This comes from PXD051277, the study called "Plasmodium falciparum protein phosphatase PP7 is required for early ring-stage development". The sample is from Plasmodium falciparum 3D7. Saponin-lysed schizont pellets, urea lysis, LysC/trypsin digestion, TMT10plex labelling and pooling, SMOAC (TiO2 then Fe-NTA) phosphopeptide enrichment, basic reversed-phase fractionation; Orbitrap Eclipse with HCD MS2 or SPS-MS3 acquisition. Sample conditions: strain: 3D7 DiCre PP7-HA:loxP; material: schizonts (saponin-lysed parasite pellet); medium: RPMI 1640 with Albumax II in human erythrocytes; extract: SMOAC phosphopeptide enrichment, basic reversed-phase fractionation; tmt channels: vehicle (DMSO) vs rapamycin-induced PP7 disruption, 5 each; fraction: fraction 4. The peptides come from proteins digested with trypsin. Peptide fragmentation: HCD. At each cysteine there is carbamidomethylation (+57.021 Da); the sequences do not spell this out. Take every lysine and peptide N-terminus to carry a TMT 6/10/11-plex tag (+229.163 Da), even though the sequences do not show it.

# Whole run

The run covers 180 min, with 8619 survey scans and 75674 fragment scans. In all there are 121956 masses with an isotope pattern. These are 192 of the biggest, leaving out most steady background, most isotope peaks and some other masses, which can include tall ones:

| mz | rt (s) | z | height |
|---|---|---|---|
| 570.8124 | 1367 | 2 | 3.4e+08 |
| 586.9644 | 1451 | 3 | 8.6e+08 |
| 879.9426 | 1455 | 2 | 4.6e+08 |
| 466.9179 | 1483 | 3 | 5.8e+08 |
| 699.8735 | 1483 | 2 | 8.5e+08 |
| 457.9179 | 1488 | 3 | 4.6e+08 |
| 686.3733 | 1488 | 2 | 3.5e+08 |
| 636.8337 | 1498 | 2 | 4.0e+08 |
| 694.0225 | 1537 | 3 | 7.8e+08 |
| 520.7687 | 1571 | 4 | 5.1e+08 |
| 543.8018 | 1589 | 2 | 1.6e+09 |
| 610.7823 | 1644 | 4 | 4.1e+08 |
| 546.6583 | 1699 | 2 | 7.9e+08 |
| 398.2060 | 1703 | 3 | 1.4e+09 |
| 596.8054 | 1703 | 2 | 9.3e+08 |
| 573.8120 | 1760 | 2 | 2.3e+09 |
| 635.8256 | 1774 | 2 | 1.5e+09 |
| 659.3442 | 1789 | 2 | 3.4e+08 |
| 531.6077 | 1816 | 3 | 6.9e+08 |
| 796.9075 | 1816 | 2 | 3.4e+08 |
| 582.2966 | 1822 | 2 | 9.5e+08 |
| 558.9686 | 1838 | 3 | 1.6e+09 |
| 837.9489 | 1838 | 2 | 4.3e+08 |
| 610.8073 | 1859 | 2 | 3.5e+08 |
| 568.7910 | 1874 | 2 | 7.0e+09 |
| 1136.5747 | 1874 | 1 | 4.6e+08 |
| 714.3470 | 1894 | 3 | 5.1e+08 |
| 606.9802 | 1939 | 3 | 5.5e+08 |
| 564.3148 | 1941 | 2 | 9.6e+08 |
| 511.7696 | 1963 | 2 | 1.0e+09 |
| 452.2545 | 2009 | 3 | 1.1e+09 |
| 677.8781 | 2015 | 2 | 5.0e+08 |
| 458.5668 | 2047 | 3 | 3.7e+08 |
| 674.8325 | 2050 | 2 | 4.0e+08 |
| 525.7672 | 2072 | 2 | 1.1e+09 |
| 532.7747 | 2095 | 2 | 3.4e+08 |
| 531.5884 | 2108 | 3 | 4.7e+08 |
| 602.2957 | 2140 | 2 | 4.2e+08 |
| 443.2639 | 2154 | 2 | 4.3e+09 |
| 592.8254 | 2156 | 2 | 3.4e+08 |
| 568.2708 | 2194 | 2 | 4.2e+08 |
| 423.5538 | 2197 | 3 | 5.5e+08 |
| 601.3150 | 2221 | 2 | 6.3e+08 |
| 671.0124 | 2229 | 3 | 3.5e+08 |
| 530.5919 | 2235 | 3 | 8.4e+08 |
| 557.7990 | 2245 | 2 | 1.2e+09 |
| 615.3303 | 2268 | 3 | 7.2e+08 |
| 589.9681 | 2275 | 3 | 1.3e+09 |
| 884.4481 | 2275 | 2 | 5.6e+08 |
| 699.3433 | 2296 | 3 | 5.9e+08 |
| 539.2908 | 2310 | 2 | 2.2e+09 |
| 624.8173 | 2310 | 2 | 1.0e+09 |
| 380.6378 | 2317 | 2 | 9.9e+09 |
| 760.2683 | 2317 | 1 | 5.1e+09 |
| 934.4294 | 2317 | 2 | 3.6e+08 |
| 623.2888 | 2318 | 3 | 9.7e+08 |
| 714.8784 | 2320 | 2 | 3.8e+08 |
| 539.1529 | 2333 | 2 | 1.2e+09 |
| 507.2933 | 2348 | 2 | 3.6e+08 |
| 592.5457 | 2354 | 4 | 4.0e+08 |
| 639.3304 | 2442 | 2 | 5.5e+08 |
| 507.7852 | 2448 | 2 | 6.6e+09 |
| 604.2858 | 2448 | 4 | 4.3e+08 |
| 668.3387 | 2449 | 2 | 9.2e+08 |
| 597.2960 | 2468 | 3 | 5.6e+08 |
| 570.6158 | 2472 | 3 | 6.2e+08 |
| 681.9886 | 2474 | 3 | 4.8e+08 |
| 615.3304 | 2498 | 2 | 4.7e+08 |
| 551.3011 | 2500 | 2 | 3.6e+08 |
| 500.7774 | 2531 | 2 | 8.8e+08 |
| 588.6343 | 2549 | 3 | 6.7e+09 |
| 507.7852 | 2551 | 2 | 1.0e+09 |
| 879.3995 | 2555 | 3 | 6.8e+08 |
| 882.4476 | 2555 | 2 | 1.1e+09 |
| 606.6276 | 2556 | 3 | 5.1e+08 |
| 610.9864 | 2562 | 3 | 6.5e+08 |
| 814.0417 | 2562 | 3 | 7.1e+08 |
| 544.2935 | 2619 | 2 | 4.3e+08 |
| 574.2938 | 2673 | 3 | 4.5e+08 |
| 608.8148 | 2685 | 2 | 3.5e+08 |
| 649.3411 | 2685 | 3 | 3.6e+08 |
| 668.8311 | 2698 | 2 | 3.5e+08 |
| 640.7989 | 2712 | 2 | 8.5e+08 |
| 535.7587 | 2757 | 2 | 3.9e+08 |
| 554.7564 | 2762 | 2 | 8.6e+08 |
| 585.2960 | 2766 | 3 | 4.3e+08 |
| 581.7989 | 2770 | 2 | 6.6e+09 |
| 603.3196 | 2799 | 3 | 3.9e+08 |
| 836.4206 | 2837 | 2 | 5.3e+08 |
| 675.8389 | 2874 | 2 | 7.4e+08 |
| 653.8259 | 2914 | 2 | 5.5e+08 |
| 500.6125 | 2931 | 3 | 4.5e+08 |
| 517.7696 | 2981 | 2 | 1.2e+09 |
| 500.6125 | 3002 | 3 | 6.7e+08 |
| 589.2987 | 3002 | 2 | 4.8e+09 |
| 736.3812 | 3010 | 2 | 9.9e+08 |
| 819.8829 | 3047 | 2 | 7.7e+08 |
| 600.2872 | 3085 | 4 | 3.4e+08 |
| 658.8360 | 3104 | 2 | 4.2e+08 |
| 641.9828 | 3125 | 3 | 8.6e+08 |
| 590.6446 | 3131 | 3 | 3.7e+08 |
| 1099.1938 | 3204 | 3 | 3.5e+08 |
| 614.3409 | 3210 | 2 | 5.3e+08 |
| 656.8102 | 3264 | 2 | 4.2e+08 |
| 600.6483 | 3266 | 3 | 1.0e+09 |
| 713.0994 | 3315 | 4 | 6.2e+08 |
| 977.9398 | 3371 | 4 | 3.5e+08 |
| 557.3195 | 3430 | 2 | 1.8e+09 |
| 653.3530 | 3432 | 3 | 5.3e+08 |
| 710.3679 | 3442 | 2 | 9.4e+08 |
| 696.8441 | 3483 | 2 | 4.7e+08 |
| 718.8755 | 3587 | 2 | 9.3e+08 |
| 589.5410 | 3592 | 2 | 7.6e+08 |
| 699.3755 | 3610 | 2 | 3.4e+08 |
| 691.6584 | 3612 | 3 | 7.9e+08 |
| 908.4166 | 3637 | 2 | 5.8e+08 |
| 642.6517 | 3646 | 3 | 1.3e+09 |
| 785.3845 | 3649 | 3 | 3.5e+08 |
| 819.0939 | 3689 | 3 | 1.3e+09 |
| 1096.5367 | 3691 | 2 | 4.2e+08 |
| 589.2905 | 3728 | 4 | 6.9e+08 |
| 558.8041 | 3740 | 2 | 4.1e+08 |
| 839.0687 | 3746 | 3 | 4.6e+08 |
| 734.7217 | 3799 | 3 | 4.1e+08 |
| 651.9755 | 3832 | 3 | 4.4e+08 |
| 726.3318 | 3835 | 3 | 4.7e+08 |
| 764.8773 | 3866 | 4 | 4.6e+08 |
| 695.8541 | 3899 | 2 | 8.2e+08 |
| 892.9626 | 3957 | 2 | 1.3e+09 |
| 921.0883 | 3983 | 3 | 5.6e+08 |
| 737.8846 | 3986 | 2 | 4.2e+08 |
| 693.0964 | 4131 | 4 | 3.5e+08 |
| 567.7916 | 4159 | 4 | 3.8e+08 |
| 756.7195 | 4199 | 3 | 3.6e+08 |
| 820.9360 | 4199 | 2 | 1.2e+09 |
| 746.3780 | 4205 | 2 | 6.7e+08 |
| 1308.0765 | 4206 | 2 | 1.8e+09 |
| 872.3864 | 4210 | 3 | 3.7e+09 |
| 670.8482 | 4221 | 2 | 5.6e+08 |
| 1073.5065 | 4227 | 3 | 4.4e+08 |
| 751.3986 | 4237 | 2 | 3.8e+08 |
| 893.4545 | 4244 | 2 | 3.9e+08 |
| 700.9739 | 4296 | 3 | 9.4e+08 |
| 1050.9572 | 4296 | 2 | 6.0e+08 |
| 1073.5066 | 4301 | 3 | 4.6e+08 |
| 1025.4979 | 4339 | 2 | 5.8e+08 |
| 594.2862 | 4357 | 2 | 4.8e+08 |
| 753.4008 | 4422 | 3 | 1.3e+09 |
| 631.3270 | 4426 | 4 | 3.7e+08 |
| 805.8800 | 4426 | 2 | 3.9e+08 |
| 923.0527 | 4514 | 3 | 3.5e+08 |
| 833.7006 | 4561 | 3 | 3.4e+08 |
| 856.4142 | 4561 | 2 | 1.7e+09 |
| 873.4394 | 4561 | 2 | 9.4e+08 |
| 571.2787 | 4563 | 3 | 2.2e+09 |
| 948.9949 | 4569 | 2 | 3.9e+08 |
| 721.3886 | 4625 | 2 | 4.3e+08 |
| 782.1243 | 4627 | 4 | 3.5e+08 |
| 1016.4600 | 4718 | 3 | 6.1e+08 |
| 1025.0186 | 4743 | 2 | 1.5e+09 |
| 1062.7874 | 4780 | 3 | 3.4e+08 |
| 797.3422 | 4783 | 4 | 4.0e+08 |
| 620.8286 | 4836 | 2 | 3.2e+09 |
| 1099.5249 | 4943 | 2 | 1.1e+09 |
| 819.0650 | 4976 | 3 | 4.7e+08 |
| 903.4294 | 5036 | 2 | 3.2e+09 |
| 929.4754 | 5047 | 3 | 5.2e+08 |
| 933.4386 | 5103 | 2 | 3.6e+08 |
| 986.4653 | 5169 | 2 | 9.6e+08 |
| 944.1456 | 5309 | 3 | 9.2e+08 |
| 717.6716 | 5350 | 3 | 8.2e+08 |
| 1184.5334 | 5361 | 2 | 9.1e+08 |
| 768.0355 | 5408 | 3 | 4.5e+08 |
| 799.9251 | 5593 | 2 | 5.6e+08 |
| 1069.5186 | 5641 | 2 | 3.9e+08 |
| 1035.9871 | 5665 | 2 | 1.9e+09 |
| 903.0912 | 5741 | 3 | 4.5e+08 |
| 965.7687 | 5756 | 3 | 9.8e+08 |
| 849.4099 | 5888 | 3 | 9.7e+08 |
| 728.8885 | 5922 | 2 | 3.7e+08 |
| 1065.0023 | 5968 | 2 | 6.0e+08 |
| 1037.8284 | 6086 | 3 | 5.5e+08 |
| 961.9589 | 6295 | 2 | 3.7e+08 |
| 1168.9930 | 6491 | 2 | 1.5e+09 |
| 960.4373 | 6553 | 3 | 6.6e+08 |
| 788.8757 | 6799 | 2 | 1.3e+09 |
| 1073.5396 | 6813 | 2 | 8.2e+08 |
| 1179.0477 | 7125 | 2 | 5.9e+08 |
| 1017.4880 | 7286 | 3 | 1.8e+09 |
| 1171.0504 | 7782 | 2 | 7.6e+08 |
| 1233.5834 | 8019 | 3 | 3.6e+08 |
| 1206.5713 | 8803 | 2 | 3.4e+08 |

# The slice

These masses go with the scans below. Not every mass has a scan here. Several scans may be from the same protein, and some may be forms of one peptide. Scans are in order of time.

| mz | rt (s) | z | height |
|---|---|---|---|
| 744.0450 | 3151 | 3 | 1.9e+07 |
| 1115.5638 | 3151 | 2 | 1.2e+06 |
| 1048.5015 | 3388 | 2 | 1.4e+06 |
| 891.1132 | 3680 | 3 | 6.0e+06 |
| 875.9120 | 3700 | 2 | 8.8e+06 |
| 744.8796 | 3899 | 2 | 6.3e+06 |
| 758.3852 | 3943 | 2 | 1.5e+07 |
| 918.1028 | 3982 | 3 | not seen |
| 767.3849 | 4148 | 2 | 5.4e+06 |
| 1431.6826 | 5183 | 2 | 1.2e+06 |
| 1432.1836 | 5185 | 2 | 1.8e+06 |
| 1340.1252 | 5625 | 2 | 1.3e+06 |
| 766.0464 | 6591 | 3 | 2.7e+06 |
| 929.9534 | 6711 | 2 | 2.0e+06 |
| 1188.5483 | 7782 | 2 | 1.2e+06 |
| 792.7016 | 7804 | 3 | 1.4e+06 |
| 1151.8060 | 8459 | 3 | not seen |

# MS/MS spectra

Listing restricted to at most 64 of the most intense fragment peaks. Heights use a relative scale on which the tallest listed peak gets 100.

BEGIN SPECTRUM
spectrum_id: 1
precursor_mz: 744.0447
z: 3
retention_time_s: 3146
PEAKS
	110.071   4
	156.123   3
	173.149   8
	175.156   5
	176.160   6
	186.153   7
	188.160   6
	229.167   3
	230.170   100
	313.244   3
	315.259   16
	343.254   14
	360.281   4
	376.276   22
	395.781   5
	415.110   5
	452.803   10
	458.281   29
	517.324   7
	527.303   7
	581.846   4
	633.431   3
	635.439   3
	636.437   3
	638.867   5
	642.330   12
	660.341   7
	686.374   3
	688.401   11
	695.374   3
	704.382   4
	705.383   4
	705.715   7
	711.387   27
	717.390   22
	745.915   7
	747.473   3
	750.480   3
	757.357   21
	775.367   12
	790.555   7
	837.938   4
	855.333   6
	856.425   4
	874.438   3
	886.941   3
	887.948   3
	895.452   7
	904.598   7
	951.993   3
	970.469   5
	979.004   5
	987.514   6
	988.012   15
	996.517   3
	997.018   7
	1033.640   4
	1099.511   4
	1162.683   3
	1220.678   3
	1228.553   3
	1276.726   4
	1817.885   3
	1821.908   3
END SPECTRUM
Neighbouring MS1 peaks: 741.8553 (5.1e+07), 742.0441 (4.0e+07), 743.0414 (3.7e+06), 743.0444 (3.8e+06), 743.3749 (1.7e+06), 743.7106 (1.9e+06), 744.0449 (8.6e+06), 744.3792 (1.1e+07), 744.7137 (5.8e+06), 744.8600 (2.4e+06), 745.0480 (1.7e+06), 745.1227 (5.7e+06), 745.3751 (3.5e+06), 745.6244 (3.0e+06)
Candidates, best first:
* IDS(ph)DDVNEENGKK (very high, 99%)
Protein: Uncharacterized protein (PF3D7_1364400, A0A5K1K8L4)
Labelled peaks: 376.276 y(1) | 790.555 y(3) | 395.781 y(3)++ | 904.598 y(4) | 452.803 y(4)++ | 1033.640 y(5) | 517.324 y(5)++ | 1162.683 y(6) | 581.846 y(6)++ | 1276.726 y(7) | 638.867 y(7)++ | 688.401 y(8)++ | 745.915 y(9)++ | 343.254 b(1) | 458.281 b(2) | 855.333 b(5) | 837.938 y(11)-H3PO4++ | 895.452 y(12)-H3PO4++ | 527.303 b(3)-H3PO4 | 642.330 b(4)-H3PO4 | 757.357 b(5)-H3PO4 | 856.425 b(6)-H3PO4 | 970.469 b(7)-H3PO4 | 1099.511 b(8)-H3PO4 | 1228.553 b(9)-H3PO4 | 315.259 a(1) | 711.387 prec-H3PO4+++ | 230.170 tag ion

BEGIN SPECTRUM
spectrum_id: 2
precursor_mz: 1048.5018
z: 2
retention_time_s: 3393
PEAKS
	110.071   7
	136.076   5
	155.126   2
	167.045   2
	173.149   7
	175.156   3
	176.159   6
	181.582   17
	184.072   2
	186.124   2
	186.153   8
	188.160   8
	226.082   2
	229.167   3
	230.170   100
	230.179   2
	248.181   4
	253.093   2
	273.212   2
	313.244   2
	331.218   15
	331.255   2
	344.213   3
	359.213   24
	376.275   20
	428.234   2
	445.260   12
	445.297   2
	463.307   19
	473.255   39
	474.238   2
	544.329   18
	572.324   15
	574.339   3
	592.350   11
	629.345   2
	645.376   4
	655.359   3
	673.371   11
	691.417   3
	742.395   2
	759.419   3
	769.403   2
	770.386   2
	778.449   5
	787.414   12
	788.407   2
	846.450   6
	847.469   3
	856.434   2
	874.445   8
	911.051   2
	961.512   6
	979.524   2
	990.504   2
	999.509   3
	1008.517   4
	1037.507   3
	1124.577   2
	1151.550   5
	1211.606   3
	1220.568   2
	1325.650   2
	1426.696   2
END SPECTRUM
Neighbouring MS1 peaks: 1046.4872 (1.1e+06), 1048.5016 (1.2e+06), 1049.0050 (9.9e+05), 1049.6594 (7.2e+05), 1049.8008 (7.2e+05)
Candidates, best first:
* ENVTNSYNS(ph)SVESK (very high, 98%)
Protein: Uncharacterized protein (PF3D7_1364400, A0A5K1K8L4)
Labelled peaks: 376.275 y(1) | 463.307 y(2) | 592.350 y(3) | 691.417 y(4) | 778.449 y(5) | 359.213 b(1) | 473.255 b(2) | 572.324 b(3) | 673.371 b(4) | 787.414 b(5) | 874.445 b(6) | 1037.507 b(7) | 1151.550 b(8) | 445.297 y(2)-H2O | 574.339 y(3)-H2O | 847.469 y(6)-H3PO4 | 961.512 y(7)-H3PO4 | 1124.577 y(8)-H3PO4 | 1211.606 y(9)-H3PO4 | 1325.650 y(10)-H3PO4 | 1426.696 y(11)-H3PO4 | 655.359 b(4)-H2O | 769.403 b(5)-H2O | 770.386 b(5)-NH3 | 856.434 b(6)-H2O | 1220.568 b(9)-H3PO4 | 331.218 a(1) | 445.260 a(2) | 544.329 a(3) | 645.376 a(4) | 759.419 a(5) | 846.450 a(6) | 999.509 prec-H3PO4++ | 136.076 imm. Y | 230.170 tag ion

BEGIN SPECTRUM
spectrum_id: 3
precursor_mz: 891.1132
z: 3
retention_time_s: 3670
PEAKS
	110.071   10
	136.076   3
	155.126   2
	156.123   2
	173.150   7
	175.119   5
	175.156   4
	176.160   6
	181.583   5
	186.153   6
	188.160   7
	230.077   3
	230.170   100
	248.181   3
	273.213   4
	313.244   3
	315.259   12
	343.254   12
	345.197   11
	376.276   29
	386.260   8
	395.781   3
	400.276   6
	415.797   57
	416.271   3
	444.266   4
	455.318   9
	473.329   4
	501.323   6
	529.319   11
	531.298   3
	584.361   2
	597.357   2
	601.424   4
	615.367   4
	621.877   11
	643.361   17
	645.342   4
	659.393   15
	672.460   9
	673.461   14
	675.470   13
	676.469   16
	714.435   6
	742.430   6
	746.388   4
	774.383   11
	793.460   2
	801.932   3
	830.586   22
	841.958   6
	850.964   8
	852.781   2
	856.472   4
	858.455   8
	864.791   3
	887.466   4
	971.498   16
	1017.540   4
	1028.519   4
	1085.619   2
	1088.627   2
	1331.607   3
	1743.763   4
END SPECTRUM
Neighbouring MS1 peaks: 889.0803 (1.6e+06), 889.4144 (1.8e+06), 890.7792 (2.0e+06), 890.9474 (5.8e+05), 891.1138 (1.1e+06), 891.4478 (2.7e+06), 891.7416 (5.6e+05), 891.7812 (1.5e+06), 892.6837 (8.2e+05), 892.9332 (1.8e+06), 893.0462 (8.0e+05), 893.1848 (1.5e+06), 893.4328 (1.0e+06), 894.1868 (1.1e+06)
Candidates, best first:
* DVSNEISCGGT(ph)PKEPGEK (low, 55%)
* DVSNEIS(ph)CGGTPKEPGEK (low, 40%)
Protein: Uncharacterized protein (PF3D7_1364400, A0A5K1K8L4)
Labelled peaks under the best match: 376.276 y(1) | 659.393 y(4) | 621.877 y(7)++ | 345.197 b(1) | 444.266 b(2) | 531.298 b(3) | 645.342 b(4) | 774.383 b(5) | 887.466 b(6) | 1331.607 b(11)-H3PO4 | 416.271 a(2) | 746.388 a(5) | 858.455 prec-H3PO4+++ | 230.170 tag ion
Probably co-isolated: LGENVNDGAS(ph)ENSEDPKK (3+), giving 400.276 b(2) | 529.319 b(3) | 643.361 b(4) | 742.430 b(5) | 830.586 y(3) | 856.472 b(6) | 971.498 b(7) | 1028.519 b(8)

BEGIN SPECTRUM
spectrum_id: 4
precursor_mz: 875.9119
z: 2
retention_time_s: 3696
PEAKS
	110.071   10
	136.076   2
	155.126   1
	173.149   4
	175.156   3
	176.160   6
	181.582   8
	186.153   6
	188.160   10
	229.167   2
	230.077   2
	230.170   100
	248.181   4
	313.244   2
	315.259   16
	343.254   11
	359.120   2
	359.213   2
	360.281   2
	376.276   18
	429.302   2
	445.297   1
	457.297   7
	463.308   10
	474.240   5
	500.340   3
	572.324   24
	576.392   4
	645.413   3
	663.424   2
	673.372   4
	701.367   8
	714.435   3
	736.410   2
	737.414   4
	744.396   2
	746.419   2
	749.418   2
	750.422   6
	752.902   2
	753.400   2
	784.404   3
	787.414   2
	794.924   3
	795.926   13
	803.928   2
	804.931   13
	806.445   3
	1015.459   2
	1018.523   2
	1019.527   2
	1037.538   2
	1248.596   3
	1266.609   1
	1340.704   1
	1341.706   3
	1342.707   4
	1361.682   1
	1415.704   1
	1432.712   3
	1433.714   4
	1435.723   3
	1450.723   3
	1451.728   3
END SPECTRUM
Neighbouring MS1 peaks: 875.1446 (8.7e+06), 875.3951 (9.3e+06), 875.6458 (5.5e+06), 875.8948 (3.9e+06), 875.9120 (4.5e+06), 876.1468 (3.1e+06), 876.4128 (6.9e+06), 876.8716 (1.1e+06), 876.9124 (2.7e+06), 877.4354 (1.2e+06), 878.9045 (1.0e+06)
Candidates, best first:
* INDEM(ox)CS(ph)LSK (very high, 99%)
Protein: Uncharacterized protein (PF3D7_1364400, A0A5K1K8L4)
Labelled peaks: 376.276 y(1) | 463.308 y(2) | 576.392 y(3) | 343.254 b(1) | 457.297 b(2) | 572.324 b(3) | 701.367 b(4) | 445.297 y(2)-H2O | 645.413 y(4)-H3PO4 | 784.404 b(5)-CH4SO | 315.259 a(1) | 429.302 a(2) | 673.372 a(4) | 359.120 int NDE | 230.170 tag ion

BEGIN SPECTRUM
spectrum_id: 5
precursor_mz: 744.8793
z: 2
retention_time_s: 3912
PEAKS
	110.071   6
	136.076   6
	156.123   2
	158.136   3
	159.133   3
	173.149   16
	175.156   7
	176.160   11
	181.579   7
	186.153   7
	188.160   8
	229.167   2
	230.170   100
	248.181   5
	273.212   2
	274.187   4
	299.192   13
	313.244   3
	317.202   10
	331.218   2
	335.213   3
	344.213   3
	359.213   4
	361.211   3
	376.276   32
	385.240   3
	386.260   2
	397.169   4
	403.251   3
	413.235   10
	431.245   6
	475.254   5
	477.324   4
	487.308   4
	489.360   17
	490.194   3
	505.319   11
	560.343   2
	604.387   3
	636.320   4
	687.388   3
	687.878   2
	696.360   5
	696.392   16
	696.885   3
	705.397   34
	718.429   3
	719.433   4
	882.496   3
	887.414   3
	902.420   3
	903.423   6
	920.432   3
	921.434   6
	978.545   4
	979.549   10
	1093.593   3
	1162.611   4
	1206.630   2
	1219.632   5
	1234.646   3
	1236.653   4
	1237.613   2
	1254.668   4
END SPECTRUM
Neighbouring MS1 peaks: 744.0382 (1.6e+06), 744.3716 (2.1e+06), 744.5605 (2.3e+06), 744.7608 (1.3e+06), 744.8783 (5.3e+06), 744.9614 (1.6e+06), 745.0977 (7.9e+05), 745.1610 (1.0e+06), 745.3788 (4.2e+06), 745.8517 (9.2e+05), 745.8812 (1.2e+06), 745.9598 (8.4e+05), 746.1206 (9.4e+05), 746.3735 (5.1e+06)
Candidates, best first:
* S(ph)NPYNDIK (very high, 98%)
Protein: Uncharacterized protein (PF3D7_1364400, A0A5K1K8L4)
Labelled peaks: 376.276 y(1) | 489.360 y(2) | 604.387 y(3) | 718.429 y(4) | 978.545 y(6) | 397.169 b(1) | 413.235 b(2)-H3PO4 | 902.420 b(6)-H3PO4 | 136.076 imm. Y | 230.170 tag ion

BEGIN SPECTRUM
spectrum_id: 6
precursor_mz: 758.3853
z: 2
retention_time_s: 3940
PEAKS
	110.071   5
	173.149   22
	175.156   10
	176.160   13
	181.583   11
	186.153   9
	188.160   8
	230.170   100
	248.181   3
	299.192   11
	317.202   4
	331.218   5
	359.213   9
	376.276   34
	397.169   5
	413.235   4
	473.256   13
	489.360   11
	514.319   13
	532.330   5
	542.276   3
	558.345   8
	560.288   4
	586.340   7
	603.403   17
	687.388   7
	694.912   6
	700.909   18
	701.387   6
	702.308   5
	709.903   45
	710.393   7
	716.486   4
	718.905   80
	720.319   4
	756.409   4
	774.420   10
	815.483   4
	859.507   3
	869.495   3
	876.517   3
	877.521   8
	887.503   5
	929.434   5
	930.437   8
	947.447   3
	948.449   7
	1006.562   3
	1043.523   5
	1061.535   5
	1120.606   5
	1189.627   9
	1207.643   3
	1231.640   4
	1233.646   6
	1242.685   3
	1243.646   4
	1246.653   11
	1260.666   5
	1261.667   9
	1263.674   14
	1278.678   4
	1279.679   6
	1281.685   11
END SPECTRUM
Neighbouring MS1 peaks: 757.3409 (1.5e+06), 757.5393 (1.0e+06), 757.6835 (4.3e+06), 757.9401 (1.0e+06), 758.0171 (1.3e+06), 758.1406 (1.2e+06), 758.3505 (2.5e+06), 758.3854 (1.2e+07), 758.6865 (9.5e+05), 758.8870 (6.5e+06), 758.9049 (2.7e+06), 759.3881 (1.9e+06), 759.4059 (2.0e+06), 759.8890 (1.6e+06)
Candidates, best first:
* S(ph)NECINLK (high, 90%)
Protein: Uncharacterized protein (PF3D7_1364400, A0A5K1K8L4)
Labelled peaks: 376.276 y(1) | 489.360 y(2) | 603.403 y(3) | 716.486 y(4) | 876.517 y(5) | 397.169 b(1) | 413.235 b(2)-H3PO4 | 542.276 b(3)-H3PO4 | 702.308 b(4)-H3PO4 | 929.434 b(6)-H3PO4 | 230.170 tag ion

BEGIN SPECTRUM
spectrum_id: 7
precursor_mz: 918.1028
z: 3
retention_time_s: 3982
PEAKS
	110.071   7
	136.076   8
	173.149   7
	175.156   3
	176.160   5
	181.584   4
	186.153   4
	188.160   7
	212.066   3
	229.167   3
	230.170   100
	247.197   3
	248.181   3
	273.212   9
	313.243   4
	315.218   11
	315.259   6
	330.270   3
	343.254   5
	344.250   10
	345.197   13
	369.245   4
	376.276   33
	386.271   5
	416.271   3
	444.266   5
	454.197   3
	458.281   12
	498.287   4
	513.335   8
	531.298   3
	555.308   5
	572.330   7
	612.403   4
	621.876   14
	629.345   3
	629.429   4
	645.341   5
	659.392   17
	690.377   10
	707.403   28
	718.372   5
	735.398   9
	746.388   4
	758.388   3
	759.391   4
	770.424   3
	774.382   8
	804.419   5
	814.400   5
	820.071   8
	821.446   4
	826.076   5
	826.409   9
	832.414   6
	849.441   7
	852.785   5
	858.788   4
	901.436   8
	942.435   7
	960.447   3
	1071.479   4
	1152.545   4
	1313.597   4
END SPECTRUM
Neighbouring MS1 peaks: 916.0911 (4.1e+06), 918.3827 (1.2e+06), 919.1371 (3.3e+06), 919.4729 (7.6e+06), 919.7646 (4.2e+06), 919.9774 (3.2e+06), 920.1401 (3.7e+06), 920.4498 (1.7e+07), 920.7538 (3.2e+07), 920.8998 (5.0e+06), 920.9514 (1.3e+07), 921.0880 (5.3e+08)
Candidates, best first:
* DVSNEIS(ph)CGGT(ph)PKEPGEK selected as M+1 (high, 90%)
Protein: Uncharacterized protein (PF3D7_1364400, A0A5K1K8L4)
Labelled peaks: 376.276 y(1) | 659.392 y(4) | 621.876 y(7)++ | 345.197 b(1) | 444.266 b(2) | 531.298 b(3) | 645.341 b(4) | 774.382 b(5) | 770.424 y(5)-H2O | 416.271 a(2) | 746.388 a(5) | 230.170 tag ion

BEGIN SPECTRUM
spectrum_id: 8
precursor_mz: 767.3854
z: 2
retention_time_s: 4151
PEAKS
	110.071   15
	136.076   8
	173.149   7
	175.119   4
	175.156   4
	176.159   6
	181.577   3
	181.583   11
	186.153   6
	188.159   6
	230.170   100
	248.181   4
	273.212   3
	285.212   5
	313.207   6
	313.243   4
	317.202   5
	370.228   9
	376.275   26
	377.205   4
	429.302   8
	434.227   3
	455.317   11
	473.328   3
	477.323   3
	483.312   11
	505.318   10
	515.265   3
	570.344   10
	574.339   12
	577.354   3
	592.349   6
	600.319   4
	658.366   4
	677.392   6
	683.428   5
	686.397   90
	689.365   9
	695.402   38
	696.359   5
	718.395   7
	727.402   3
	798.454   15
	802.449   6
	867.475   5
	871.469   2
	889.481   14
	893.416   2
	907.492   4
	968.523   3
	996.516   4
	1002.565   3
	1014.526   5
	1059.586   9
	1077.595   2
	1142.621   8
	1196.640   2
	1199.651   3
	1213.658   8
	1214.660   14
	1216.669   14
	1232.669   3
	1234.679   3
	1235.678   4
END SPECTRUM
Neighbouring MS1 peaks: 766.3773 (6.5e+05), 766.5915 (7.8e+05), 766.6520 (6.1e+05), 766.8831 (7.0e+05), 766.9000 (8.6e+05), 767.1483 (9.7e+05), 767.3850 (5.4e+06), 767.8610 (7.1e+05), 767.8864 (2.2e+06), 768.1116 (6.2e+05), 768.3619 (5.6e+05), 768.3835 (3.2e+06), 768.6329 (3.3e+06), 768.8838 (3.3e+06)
Candidates, best first:
* M(ox)GISLDS(ph)EK (high, 85%)
* M(ox)GIS(ph)LDSEK (very low, 15%)
Protein: Uncharacterized protein (PF3D7_1364400, A0A5K1K8L4)
Labelled peaks under the best match: 376.275 y(1) | 505.318 y(2) | 377.205 b(1) | 434.227 b(2) | 574.339 y(3)-H3PO4 | 689.365 y(4)-H3PO4 | 802.449 y(5)-H3PO4 | 889.481 y(6)-H3PO4 | 1002.565 y(7)-H3PO4 | 1059.586 y(8)-H3PO4 | 370.228 b(2)-CH4SO | 483.312 b(3)-CH4SO | 570.344 b(4)-CH4SO | 683.428 b(5)-CH4SO | 798.454 b(6)-CH4SO | 718.395 prec-H3PO4++ | 230.170 tag ion

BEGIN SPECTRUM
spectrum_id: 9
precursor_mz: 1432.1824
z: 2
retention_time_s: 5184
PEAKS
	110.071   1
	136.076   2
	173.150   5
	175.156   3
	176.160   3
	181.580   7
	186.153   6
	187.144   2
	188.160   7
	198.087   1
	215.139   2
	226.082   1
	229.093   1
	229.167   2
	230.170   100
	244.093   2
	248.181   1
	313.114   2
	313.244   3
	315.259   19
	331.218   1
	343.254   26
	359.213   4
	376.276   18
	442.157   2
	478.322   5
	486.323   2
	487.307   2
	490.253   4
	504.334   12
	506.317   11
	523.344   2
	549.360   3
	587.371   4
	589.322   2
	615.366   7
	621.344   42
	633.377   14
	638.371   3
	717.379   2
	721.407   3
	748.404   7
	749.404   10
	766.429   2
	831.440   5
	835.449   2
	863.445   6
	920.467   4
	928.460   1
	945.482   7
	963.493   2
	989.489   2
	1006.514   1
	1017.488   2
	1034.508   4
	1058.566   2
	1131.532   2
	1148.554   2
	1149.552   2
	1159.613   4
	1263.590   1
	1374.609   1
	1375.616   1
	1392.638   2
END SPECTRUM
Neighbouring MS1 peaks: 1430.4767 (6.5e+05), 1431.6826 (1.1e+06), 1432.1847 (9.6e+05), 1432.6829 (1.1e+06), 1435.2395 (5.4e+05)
Candidates, best first:
* LYDQNGNNNETITINT(ph)DEQK selected as M+1 (high, 90%)
* LYDQNGNNNETIT(ph)INTDEQK selected as M+1 (very low, 5%)
Protein: Uncharacterized protein (PF3D7_1364400, A0A5K1K8L4)
Labelled peaks under the best match: 376.276 y(1) | 504.334 y(2) | 633.377 y(3) | 748.404 y(4) | 343.254 b(1) | 506.317 b(2) | 621.344 b(3) | 749.404 b(4) | 863.445 b(5) | 920.467 b(6) | 1034.508 b(7) | 1148.554 b(8) | 486.323 y(2)-H2O | 487.307 y(2)-NH3 | 615.366 y(3)-H2O | 831.440 y(5)-H3PO4 | 945.482 y(6)-H3PO4 | 1058.566 y(7)-H3PO4 | 1159.613 y(8)-H3PO4 | 1017.488 b(7)-NH3 | 1131.532 b(8)-NH3 | 1374.609 b(10)-NH3 | 315.259 a(1) | 478.322 a(2) | 721.407 a(4) | 835.449 a(5) | 1006.514 a(7) | 187.144 int TI-CO | 215.139 int TI | 229.093 int NN | 244.093 int DQ | 136.076 imm. Y | 230.170 tag ion | 1149.552 b(8) isotope | 1375.616 b(10)-NH3 isotope

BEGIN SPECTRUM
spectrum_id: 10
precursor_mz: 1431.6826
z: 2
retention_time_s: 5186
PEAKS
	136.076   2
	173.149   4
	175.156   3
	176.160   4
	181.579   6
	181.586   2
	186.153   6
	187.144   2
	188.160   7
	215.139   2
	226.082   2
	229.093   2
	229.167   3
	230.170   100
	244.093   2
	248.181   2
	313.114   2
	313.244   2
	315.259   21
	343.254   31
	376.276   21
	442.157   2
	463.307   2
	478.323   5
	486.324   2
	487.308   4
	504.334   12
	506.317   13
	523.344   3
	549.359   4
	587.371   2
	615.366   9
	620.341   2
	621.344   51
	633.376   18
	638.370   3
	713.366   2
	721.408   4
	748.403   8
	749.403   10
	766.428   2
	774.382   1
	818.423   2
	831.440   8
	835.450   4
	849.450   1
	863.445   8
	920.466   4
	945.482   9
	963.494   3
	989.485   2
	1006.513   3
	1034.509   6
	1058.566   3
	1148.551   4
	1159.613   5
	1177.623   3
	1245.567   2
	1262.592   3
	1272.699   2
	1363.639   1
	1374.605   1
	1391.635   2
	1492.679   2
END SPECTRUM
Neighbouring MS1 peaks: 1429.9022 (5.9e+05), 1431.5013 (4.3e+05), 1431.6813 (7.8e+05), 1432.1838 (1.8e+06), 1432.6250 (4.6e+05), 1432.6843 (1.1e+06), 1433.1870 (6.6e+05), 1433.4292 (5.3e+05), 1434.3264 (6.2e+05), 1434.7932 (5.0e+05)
Candidates, best first:
* LYDQNGNNNETIT(ph)INTDEQK (moderate, 65%)
* LYDQNGNNNETITINT(ph)DEQK (very low, 30%)
* LYDQNGNNNET(ph)ITINTDEQK (very low, 5%)
Protein: Uncharacterized protein (PF3D7_1364400, A0A5K1K8L4)
Labelled peaks under the best match: 376.276 y(1) | 504.334 y(2) | 633.376 y(3) | 748.403 y(4) | 849.450 y(5) | 963.494 y(6) | 343.254 b(1) | 506.317 b(2) | 621.344 b(3) | 749.403 b(4) | 863.445 b(5) | 920.466 b(6) | 1034.509 b(7) | 1148.551 b(8) | 1262.592 b(9) | 1391.635 b(10) | 1492.679 b(11) | 486.324 y(2)-H2O | 487.308 y(2)-NH3 | 615.366 y(3)-H2O | 831.440 y(5)-H2O | 945.482 y(6)-H2O | 1058.566 y(7)-H2O | 1159.613 y(8)-H3PO4 | 1272.699 y(9)-H3PO4 | 1245.567 b(9)-NH3 | 1374.605 b(10)-NH3 | 315.259 a(1) | 478.323 a(2) | 721.408 a(4) | 835.450 a(5) | 1006.513 a(7) | 1363.639 a(10) | 187.144 int TI-CO | 215.139 int TI | 229.093 int NN | 244.093 int DQ | 136.076 imm. Y | 230.170 tag ion

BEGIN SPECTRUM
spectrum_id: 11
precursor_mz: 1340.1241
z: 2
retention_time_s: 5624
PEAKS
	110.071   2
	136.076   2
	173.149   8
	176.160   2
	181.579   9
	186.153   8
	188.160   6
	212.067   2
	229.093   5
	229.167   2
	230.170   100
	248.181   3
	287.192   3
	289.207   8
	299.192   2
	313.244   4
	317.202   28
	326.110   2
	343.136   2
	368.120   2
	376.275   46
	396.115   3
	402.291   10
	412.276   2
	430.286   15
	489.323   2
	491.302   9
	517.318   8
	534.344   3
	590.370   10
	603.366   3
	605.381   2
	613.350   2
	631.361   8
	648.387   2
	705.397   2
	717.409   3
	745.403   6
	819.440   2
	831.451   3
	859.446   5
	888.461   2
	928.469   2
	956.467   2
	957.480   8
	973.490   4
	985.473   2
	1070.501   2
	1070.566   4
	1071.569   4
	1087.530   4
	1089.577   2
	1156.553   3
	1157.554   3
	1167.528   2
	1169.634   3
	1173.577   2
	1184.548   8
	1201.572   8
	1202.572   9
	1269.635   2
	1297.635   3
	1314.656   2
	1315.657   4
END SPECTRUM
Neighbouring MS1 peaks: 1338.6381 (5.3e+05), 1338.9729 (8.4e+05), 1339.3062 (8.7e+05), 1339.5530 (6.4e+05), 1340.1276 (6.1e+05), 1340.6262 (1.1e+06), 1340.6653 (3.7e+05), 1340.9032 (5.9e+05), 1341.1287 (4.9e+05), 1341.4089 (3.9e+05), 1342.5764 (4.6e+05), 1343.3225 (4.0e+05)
Candidates, best first:
* SISNNNNNNIVLS(ph)S(ph)NDVDK (very high, 99%)
Protein: Uncharacterized protein (PF3D7_1364400, A0A5K1K8L4)
Labelled peaks: 376.275 y(1) | 491.302 y(2) | 590.370 y(3) | 705.397 y(4) | 819.440 y(5) | 317.202 b(1) | 430.286 b(2) | 517.318 b(3) | 631.361 b(4) | 745.403 b(5) | 859.446 b(6) | 973.490 b(7) | 1087.530 b(8) | 1201.572 b(9) | 1314.656 b(10) | 888.461 y(6)-H3PO4 | 412.276 b(2)-H2O | 613.350 b(4)-H2O | 956.467 b(7)-NH3 | 1070.501 b(8)-NH3 | 1184.548 b(9)-NH3 | 1297.635 b(10)-NH3 | 289.207 a(1) | 402.291 a(2) | 489.323 a(3) | 603.366 a(4) | 717.409 a(5) | 831.451 a(6) | 1173.577 a(9) | 229.093 int NN | 343.136 int NNN | 230.170 tag ion | 1202.572 b(9) isotope

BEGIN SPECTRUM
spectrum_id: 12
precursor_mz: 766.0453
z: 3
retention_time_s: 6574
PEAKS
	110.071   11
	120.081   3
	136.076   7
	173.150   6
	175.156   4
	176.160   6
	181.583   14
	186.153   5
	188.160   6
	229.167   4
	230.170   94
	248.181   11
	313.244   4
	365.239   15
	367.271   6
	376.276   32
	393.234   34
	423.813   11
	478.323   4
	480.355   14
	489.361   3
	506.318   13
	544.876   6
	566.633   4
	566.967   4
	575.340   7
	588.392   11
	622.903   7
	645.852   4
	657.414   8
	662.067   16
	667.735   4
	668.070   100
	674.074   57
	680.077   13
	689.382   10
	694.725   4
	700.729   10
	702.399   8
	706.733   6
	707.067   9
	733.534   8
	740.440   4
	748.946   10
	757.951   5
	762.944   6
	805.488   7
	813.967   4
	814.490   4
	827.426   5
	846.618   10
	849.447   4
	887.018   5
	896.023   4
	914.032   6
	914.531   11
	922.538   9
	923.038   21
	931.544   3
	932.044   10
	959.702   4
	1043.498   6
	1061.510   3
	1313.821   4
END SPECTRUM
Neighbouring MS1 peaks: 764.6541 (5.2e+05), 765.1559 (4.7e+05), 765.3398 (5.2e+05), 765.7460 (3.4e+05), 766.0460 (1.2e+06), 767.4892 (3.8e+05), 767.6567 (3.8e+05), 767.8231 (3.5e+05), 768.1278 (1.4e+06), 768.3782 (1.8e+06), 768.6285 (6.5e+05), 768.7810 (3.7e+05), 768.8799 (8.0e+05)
Candidates, best first:
* YIS(ph)NS(ph)S(ph)SEILKK (high, 85%)
* YIS(ph)NS(ph)SS(ph)EILKK (very low, 10%)
Protein: Uncharacterized protein (PF3D7_1364400, A0A5K1K8L4)
Labelled peaks under the best match: 376.276 y(1) | 733.534 y(2) | 367.271 y(2)++ | 846.618 y(3) | 423.813 y(3)++ | 959.702 y(4) | 480.355 y(4)++ | 544.876 y(5)++ | 588.392 y(6)++ | 393.234 b(1) | 506.318 b(2) | 622.903 y(7)-H3PO4++ | 575.340 b(3)-H3PO4 | 689.382 b(4)-H3PO4 | 365.239 a(1) | 478.323 a(2) | 136.076 imm. Y | 230.170 tag ion

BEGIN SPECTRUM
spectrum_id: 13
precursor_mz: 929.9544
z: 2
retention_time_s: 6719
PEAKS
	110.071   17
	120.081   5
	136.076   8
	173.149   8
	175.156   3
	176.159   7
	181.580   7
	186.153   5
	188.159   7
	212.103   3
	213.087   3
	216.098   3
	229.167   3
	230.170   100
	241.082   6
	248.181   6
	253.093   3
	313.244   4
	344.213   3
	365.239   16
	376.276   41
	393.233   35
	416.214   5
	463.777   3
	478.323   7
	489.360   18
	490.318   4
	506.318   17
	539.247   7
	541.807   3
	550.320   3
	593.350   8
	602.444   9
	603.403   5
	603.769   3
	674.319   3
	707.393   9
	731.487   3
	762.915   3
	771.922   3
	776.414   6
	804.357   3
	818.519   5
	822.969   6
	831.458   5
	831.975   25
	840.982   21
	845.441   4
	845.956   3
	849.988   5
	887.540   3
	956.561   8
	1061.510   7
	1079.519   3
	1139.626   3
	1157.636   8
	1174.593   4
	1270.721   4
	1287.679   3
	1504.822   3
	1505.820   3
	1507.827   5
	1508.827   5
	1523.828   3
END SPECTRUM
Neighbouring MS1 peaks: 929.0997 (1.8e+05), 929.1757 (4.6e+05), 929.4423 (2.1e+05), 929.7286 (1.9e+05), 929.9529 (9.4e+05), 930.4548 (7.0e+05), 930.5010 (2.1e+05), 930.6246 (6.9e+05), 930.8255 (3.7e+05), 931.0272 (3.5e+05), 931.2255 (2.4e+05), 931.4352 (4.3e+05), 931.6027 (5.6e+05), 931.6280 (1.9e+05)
Relative to scan 12, this peptide measures about 437.22 Da lighter. Shared peaks include scan 12's b(1), b(2) and y(1).
Candidates, best first:
* YISNS(ph)S(ph)SEILK (high, 95%)
Protein: Uncharacterized protein (PF3D7_1364400, A0A5K1K8L4)
Labelled peaks: 376.276 y(1) | 489.360 y(2) | 602.444 y(3) | 731.487 y(4) | 818.519 y(5) | 393.233 b(1) | 506.318 b(2) | 593.350 b(3) | 707.393 b(4) | 887.540 y(6)-H3PO4 | 776.414 b(5)-H3PO4 | 365.239 a(1) | 478.323 a(2) | 136.076 imm. Y | 230.170 tag ion

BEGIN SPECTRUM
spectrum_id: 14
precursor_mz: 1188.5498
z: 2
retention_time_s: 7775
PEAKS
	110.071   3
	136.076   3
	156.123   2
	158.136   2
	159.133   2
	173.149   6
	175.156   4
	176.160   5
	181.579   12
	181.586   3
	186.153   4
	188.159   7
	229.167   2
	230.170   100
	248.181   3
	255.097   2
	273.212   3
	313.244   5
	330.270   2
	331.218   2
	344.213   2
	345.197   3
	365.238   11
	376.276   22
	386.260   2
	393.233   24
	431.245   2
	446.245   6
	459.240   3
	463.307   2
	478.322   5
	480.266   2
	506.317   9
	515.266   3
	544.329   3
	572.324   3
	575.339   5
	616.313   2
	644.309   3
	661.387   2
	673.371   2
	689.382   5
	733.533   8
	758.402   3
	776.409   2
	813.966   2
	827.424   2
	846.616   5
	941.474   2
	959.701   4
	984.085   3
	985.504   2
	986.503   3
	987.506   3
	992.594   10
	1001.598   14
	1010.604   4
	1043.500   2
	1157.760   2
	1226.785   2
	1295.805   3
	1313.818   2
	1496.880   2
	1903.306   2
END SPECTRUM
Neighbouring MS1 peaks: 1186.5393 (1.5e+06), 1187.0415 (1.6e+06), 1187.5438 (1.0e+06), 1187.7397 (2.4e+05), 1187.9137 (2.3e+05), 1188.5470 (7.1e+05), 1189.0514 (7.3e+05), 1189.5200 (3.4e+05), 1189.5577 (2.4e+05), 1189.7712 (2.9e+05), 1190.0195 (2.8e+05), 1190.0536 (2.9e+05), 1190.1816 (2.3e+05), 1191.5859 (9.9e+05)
Relative to scan 12, this peptide measures about 79.97 Da heavier. The peaks in common include that scan's b(1), b(2), y(1), y(2), y(3) and y(4).
Candidates, best first:
* YIS(ph)NS(ph)S(ph)S(ph)EILKK (very high, 98%)
Protein: Uncharacterized protein (PF3D7_1364400, A0A5K1K8L4)
Labelled peaks: 376.276 y(1) | 733.533 y(2) | 846.616 y(3) | 959.701 y(4) | 393.233 b(1) | 506.317 b(2) | 1157.760 y(6)-H3PO4 | 575.339 b(3)-H3PO4 | 689.382 b(4)-H3PO4 | 365.238 a(1) | 478.322 a(2) | 136.076 imm. Y | 230.170 tag ion

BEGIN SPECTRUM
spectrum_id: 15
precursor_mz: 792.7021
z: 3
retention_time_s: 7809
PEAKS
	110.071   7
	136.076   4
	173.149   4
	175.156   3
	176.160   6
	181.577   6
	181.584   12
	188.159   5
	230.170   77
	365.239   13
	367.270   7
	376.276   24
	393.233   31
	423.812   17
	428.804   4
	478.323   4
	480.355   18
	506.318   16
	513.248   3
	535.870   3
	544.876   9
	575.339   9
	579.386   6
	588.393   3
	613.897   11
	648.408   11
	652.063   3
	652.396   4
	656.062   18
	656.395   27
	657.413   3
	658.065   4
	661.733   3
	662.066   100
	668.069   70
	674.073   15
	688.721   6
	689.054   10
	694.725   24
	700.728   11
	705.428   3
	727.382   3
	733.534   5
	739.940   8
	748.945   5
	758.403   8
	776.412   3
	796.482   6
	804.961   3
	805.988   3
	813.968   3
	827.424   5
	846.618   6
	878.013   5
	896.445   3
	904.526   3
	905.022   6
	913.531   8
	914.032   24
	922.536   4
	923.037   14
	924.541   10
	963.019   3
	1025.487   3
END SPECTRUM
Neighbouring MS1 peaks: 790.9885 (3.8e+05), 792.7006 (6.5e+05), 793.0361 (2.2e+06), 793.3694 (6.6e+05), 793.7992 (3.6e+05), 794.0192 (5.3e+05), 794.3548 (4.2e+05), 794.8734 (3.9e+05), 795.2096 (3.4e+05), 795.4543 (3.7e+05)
The same neutral mass as scan 14, in a different charge state. The peaks in common include scan 14's b(1), b(2), y(1), y(2) and y(3).
Candidates, best first:
* YIS(ph)NS(ph)S(ph)S(ph)EILKK (very high, 98%)
Protein: Uncharacterized protein (PF3D7_1364400, A0A5K1K8L4)
Labelled peaks: 376.276 y(1) | 733.534 y(2) | 367.270 y(2)++ | 846.618 y(3) | 423.812 y(3)++ | 480.355 y(4)++ | 544.876 y(5)++ | 393.233 b(1) | 506.318 b(2) | 535.870 y(5)-H2O++ | 579.386 y(6)-H3PO4++ | 575.339 b(3)-H3PO4 | 365.239 a(1) | 478.323 a(2) | 136.076 imm. Y | 230.170 tag ion

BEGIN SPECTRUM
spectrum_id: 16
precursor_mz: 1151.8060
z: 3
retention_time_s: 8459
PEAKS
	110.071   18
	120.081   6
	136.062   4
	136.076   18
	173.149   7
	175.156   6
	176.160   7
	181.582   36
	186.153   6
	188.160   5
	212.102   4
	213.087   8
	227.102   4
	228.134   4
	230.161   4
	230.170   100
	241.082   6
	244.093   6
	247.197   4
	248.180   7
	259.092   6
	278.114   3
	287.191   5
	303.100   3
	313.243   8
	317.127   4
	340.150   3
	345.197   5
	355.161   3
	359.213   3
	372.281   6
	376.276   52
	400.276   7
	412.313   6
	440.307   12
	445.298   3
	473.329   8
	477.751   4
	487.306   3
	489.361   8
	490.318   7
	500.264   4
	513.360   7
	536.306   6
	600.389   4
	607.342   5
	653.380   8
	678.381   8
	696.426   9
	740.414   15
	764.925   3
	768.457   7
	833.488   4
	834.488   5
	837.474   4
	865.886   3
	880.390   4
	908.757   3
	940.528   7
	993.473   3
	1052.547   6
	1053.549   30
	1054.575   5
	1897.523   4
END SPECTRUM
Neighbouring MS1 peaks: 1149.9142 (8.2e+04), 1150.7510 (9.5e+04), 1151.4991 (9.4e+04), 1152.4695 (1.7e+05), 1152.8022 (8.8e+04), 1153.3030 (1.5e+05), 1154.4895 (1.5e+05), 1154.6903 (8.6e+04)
Candidates, best first:
* GILSNHS(ph)NS(ph)S(ph)YM(ox)NNS(ph)DINSISYNK (very low, 15%)
* GILSNHS(ph)NS(ph)SY(ph)M(ox)NNS(ph)DINSISYNK (very low, 10%)
* GILSNHS(ph)NSS(ph)Y(ph)M(ox)NNS(ph)DINSISYNK (very low, 10%)
* GILSNHS(ph)NS(ph)S(ph)Y(ph)M(ox)NNSDINSISYNK (very low, 10%)
Protein: Uncharacterized protein (PF3D7_1364400, A0A5K1K8L4), if the peptide is right
Labelled peaks under the best match: 376.276 y(1) | 490.318 y(2) | 653.380 y(3) | 740.414 y(4) | 940.528 y(6) | 1054.575 y(7) | 287.191 b(1) | 400.276 b(2) | 513.360 b(3) | 600.389 b(4) | 696.426 b(5)-H2O | 833.488 b(6)-H2O | 372.281 a(2) | 110.071 imm. H | 136.076 imm. Y | 230.170 tag ion

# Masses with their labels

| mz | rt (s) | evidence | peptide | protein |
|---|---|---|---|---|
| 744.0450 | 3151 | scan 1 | IDS(ph)DDVNEENGKK | Uncharacterized protein (A0A5K1K8L4) |
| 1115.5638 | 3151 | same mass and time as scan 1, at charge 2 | IDS(ph)DDVNEENGKK | Uncharacterized protein (A0A5K1K8L4) |
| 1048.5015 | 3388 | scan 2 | ENVTNSYNS(ph)SVESK | Uncharacterized protein (A0A5K1K8L4) |
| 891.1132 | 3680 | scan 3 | DVSNEISCGGT(ph)PKEPGEK (site uncertain) | Uncharacterized protein (A0A5K1K8L4) |
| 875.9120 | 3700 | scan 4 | INDEM(ox)CS(ph)LSK | Uncharacterized protein (A0A5K1K8L4) |
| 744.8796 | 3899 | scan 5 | S(ph)NPYNDIK | Uncharacterized protein (A0A5K1K8L4) |
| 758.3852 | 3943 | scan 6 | S(ph)NECINLK | Uncharacterized protein (A0A5K1K8L4) |
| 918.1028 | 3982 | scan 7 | DVSNEIS(ph)CGGT(ph)PKEPGEK selected as M+1 | Uncharacterized protein (A0A5K1K8L4) |
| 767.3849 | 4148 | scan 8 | M(ox)GISLDS(ph)EK (site uncertain) | Uncharacterized protein (A0A5K1K8L4) |
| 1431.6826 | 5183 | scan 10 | LYDQNGNNNETIT(ph)INTDEQK (site uncertain) | Uncharacterized protein (A0A5K1K8L4) |
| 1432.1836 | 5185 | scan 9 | LYDQNGNNNETITINT(ph)DEQK selected as M+1 (site uncertain) | Uncharacterized protein (A0A5K1K8L4) |
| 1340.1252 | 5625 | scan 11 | SISNNNNNNIVLS(ph)S(ph)NDVDK | Uncharacterized protein (A0A5K1K8L4) |
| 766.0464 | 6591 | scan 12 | YIS(ph)NS(ph)S(ph)SEILKK (site uncertain) | Uncharacterized protein (A0A5K1K8L4) |
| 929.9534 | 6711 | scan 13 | YISNS(ph)S(ph)SEILK | Uncharacterized protein (A0A5K1K8L4) |
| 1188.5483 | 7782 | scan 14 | YIS(ph)NS(ph)S(ph)S(ph)EILKK | Uncharacterized protein (A0A5K1K8L4) |
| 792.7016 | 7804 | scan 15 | YIS(ph)NS(ph)S(ph)S(ph)EILKK | Uncharacterized protein (A0A5K1K8L4) |
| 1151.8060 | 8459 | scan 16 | GILSNHS(ph)NS(ph)S(ph)YM(ox)NNS(ph)DINSISYNK (only a guess) | Uncharacterized protein (A0A5K1K8L4), if the peptide is right |

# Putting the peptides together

- Scans 1, 2, 3, 4, 5, 6, 7, 8, 9, 10, 11, 12, 13, 14 and 15: 11 peptides of Uncharacterized protein (PF3D7_1364400, A0A5K1K8L4). These scans cover residues 263-289, 613-628, 794-805, 824-837, 1226-1244, 1968-1977, 2110-2129 and 3230-3242 of its 3265 residues. Scan 16 may belong here too.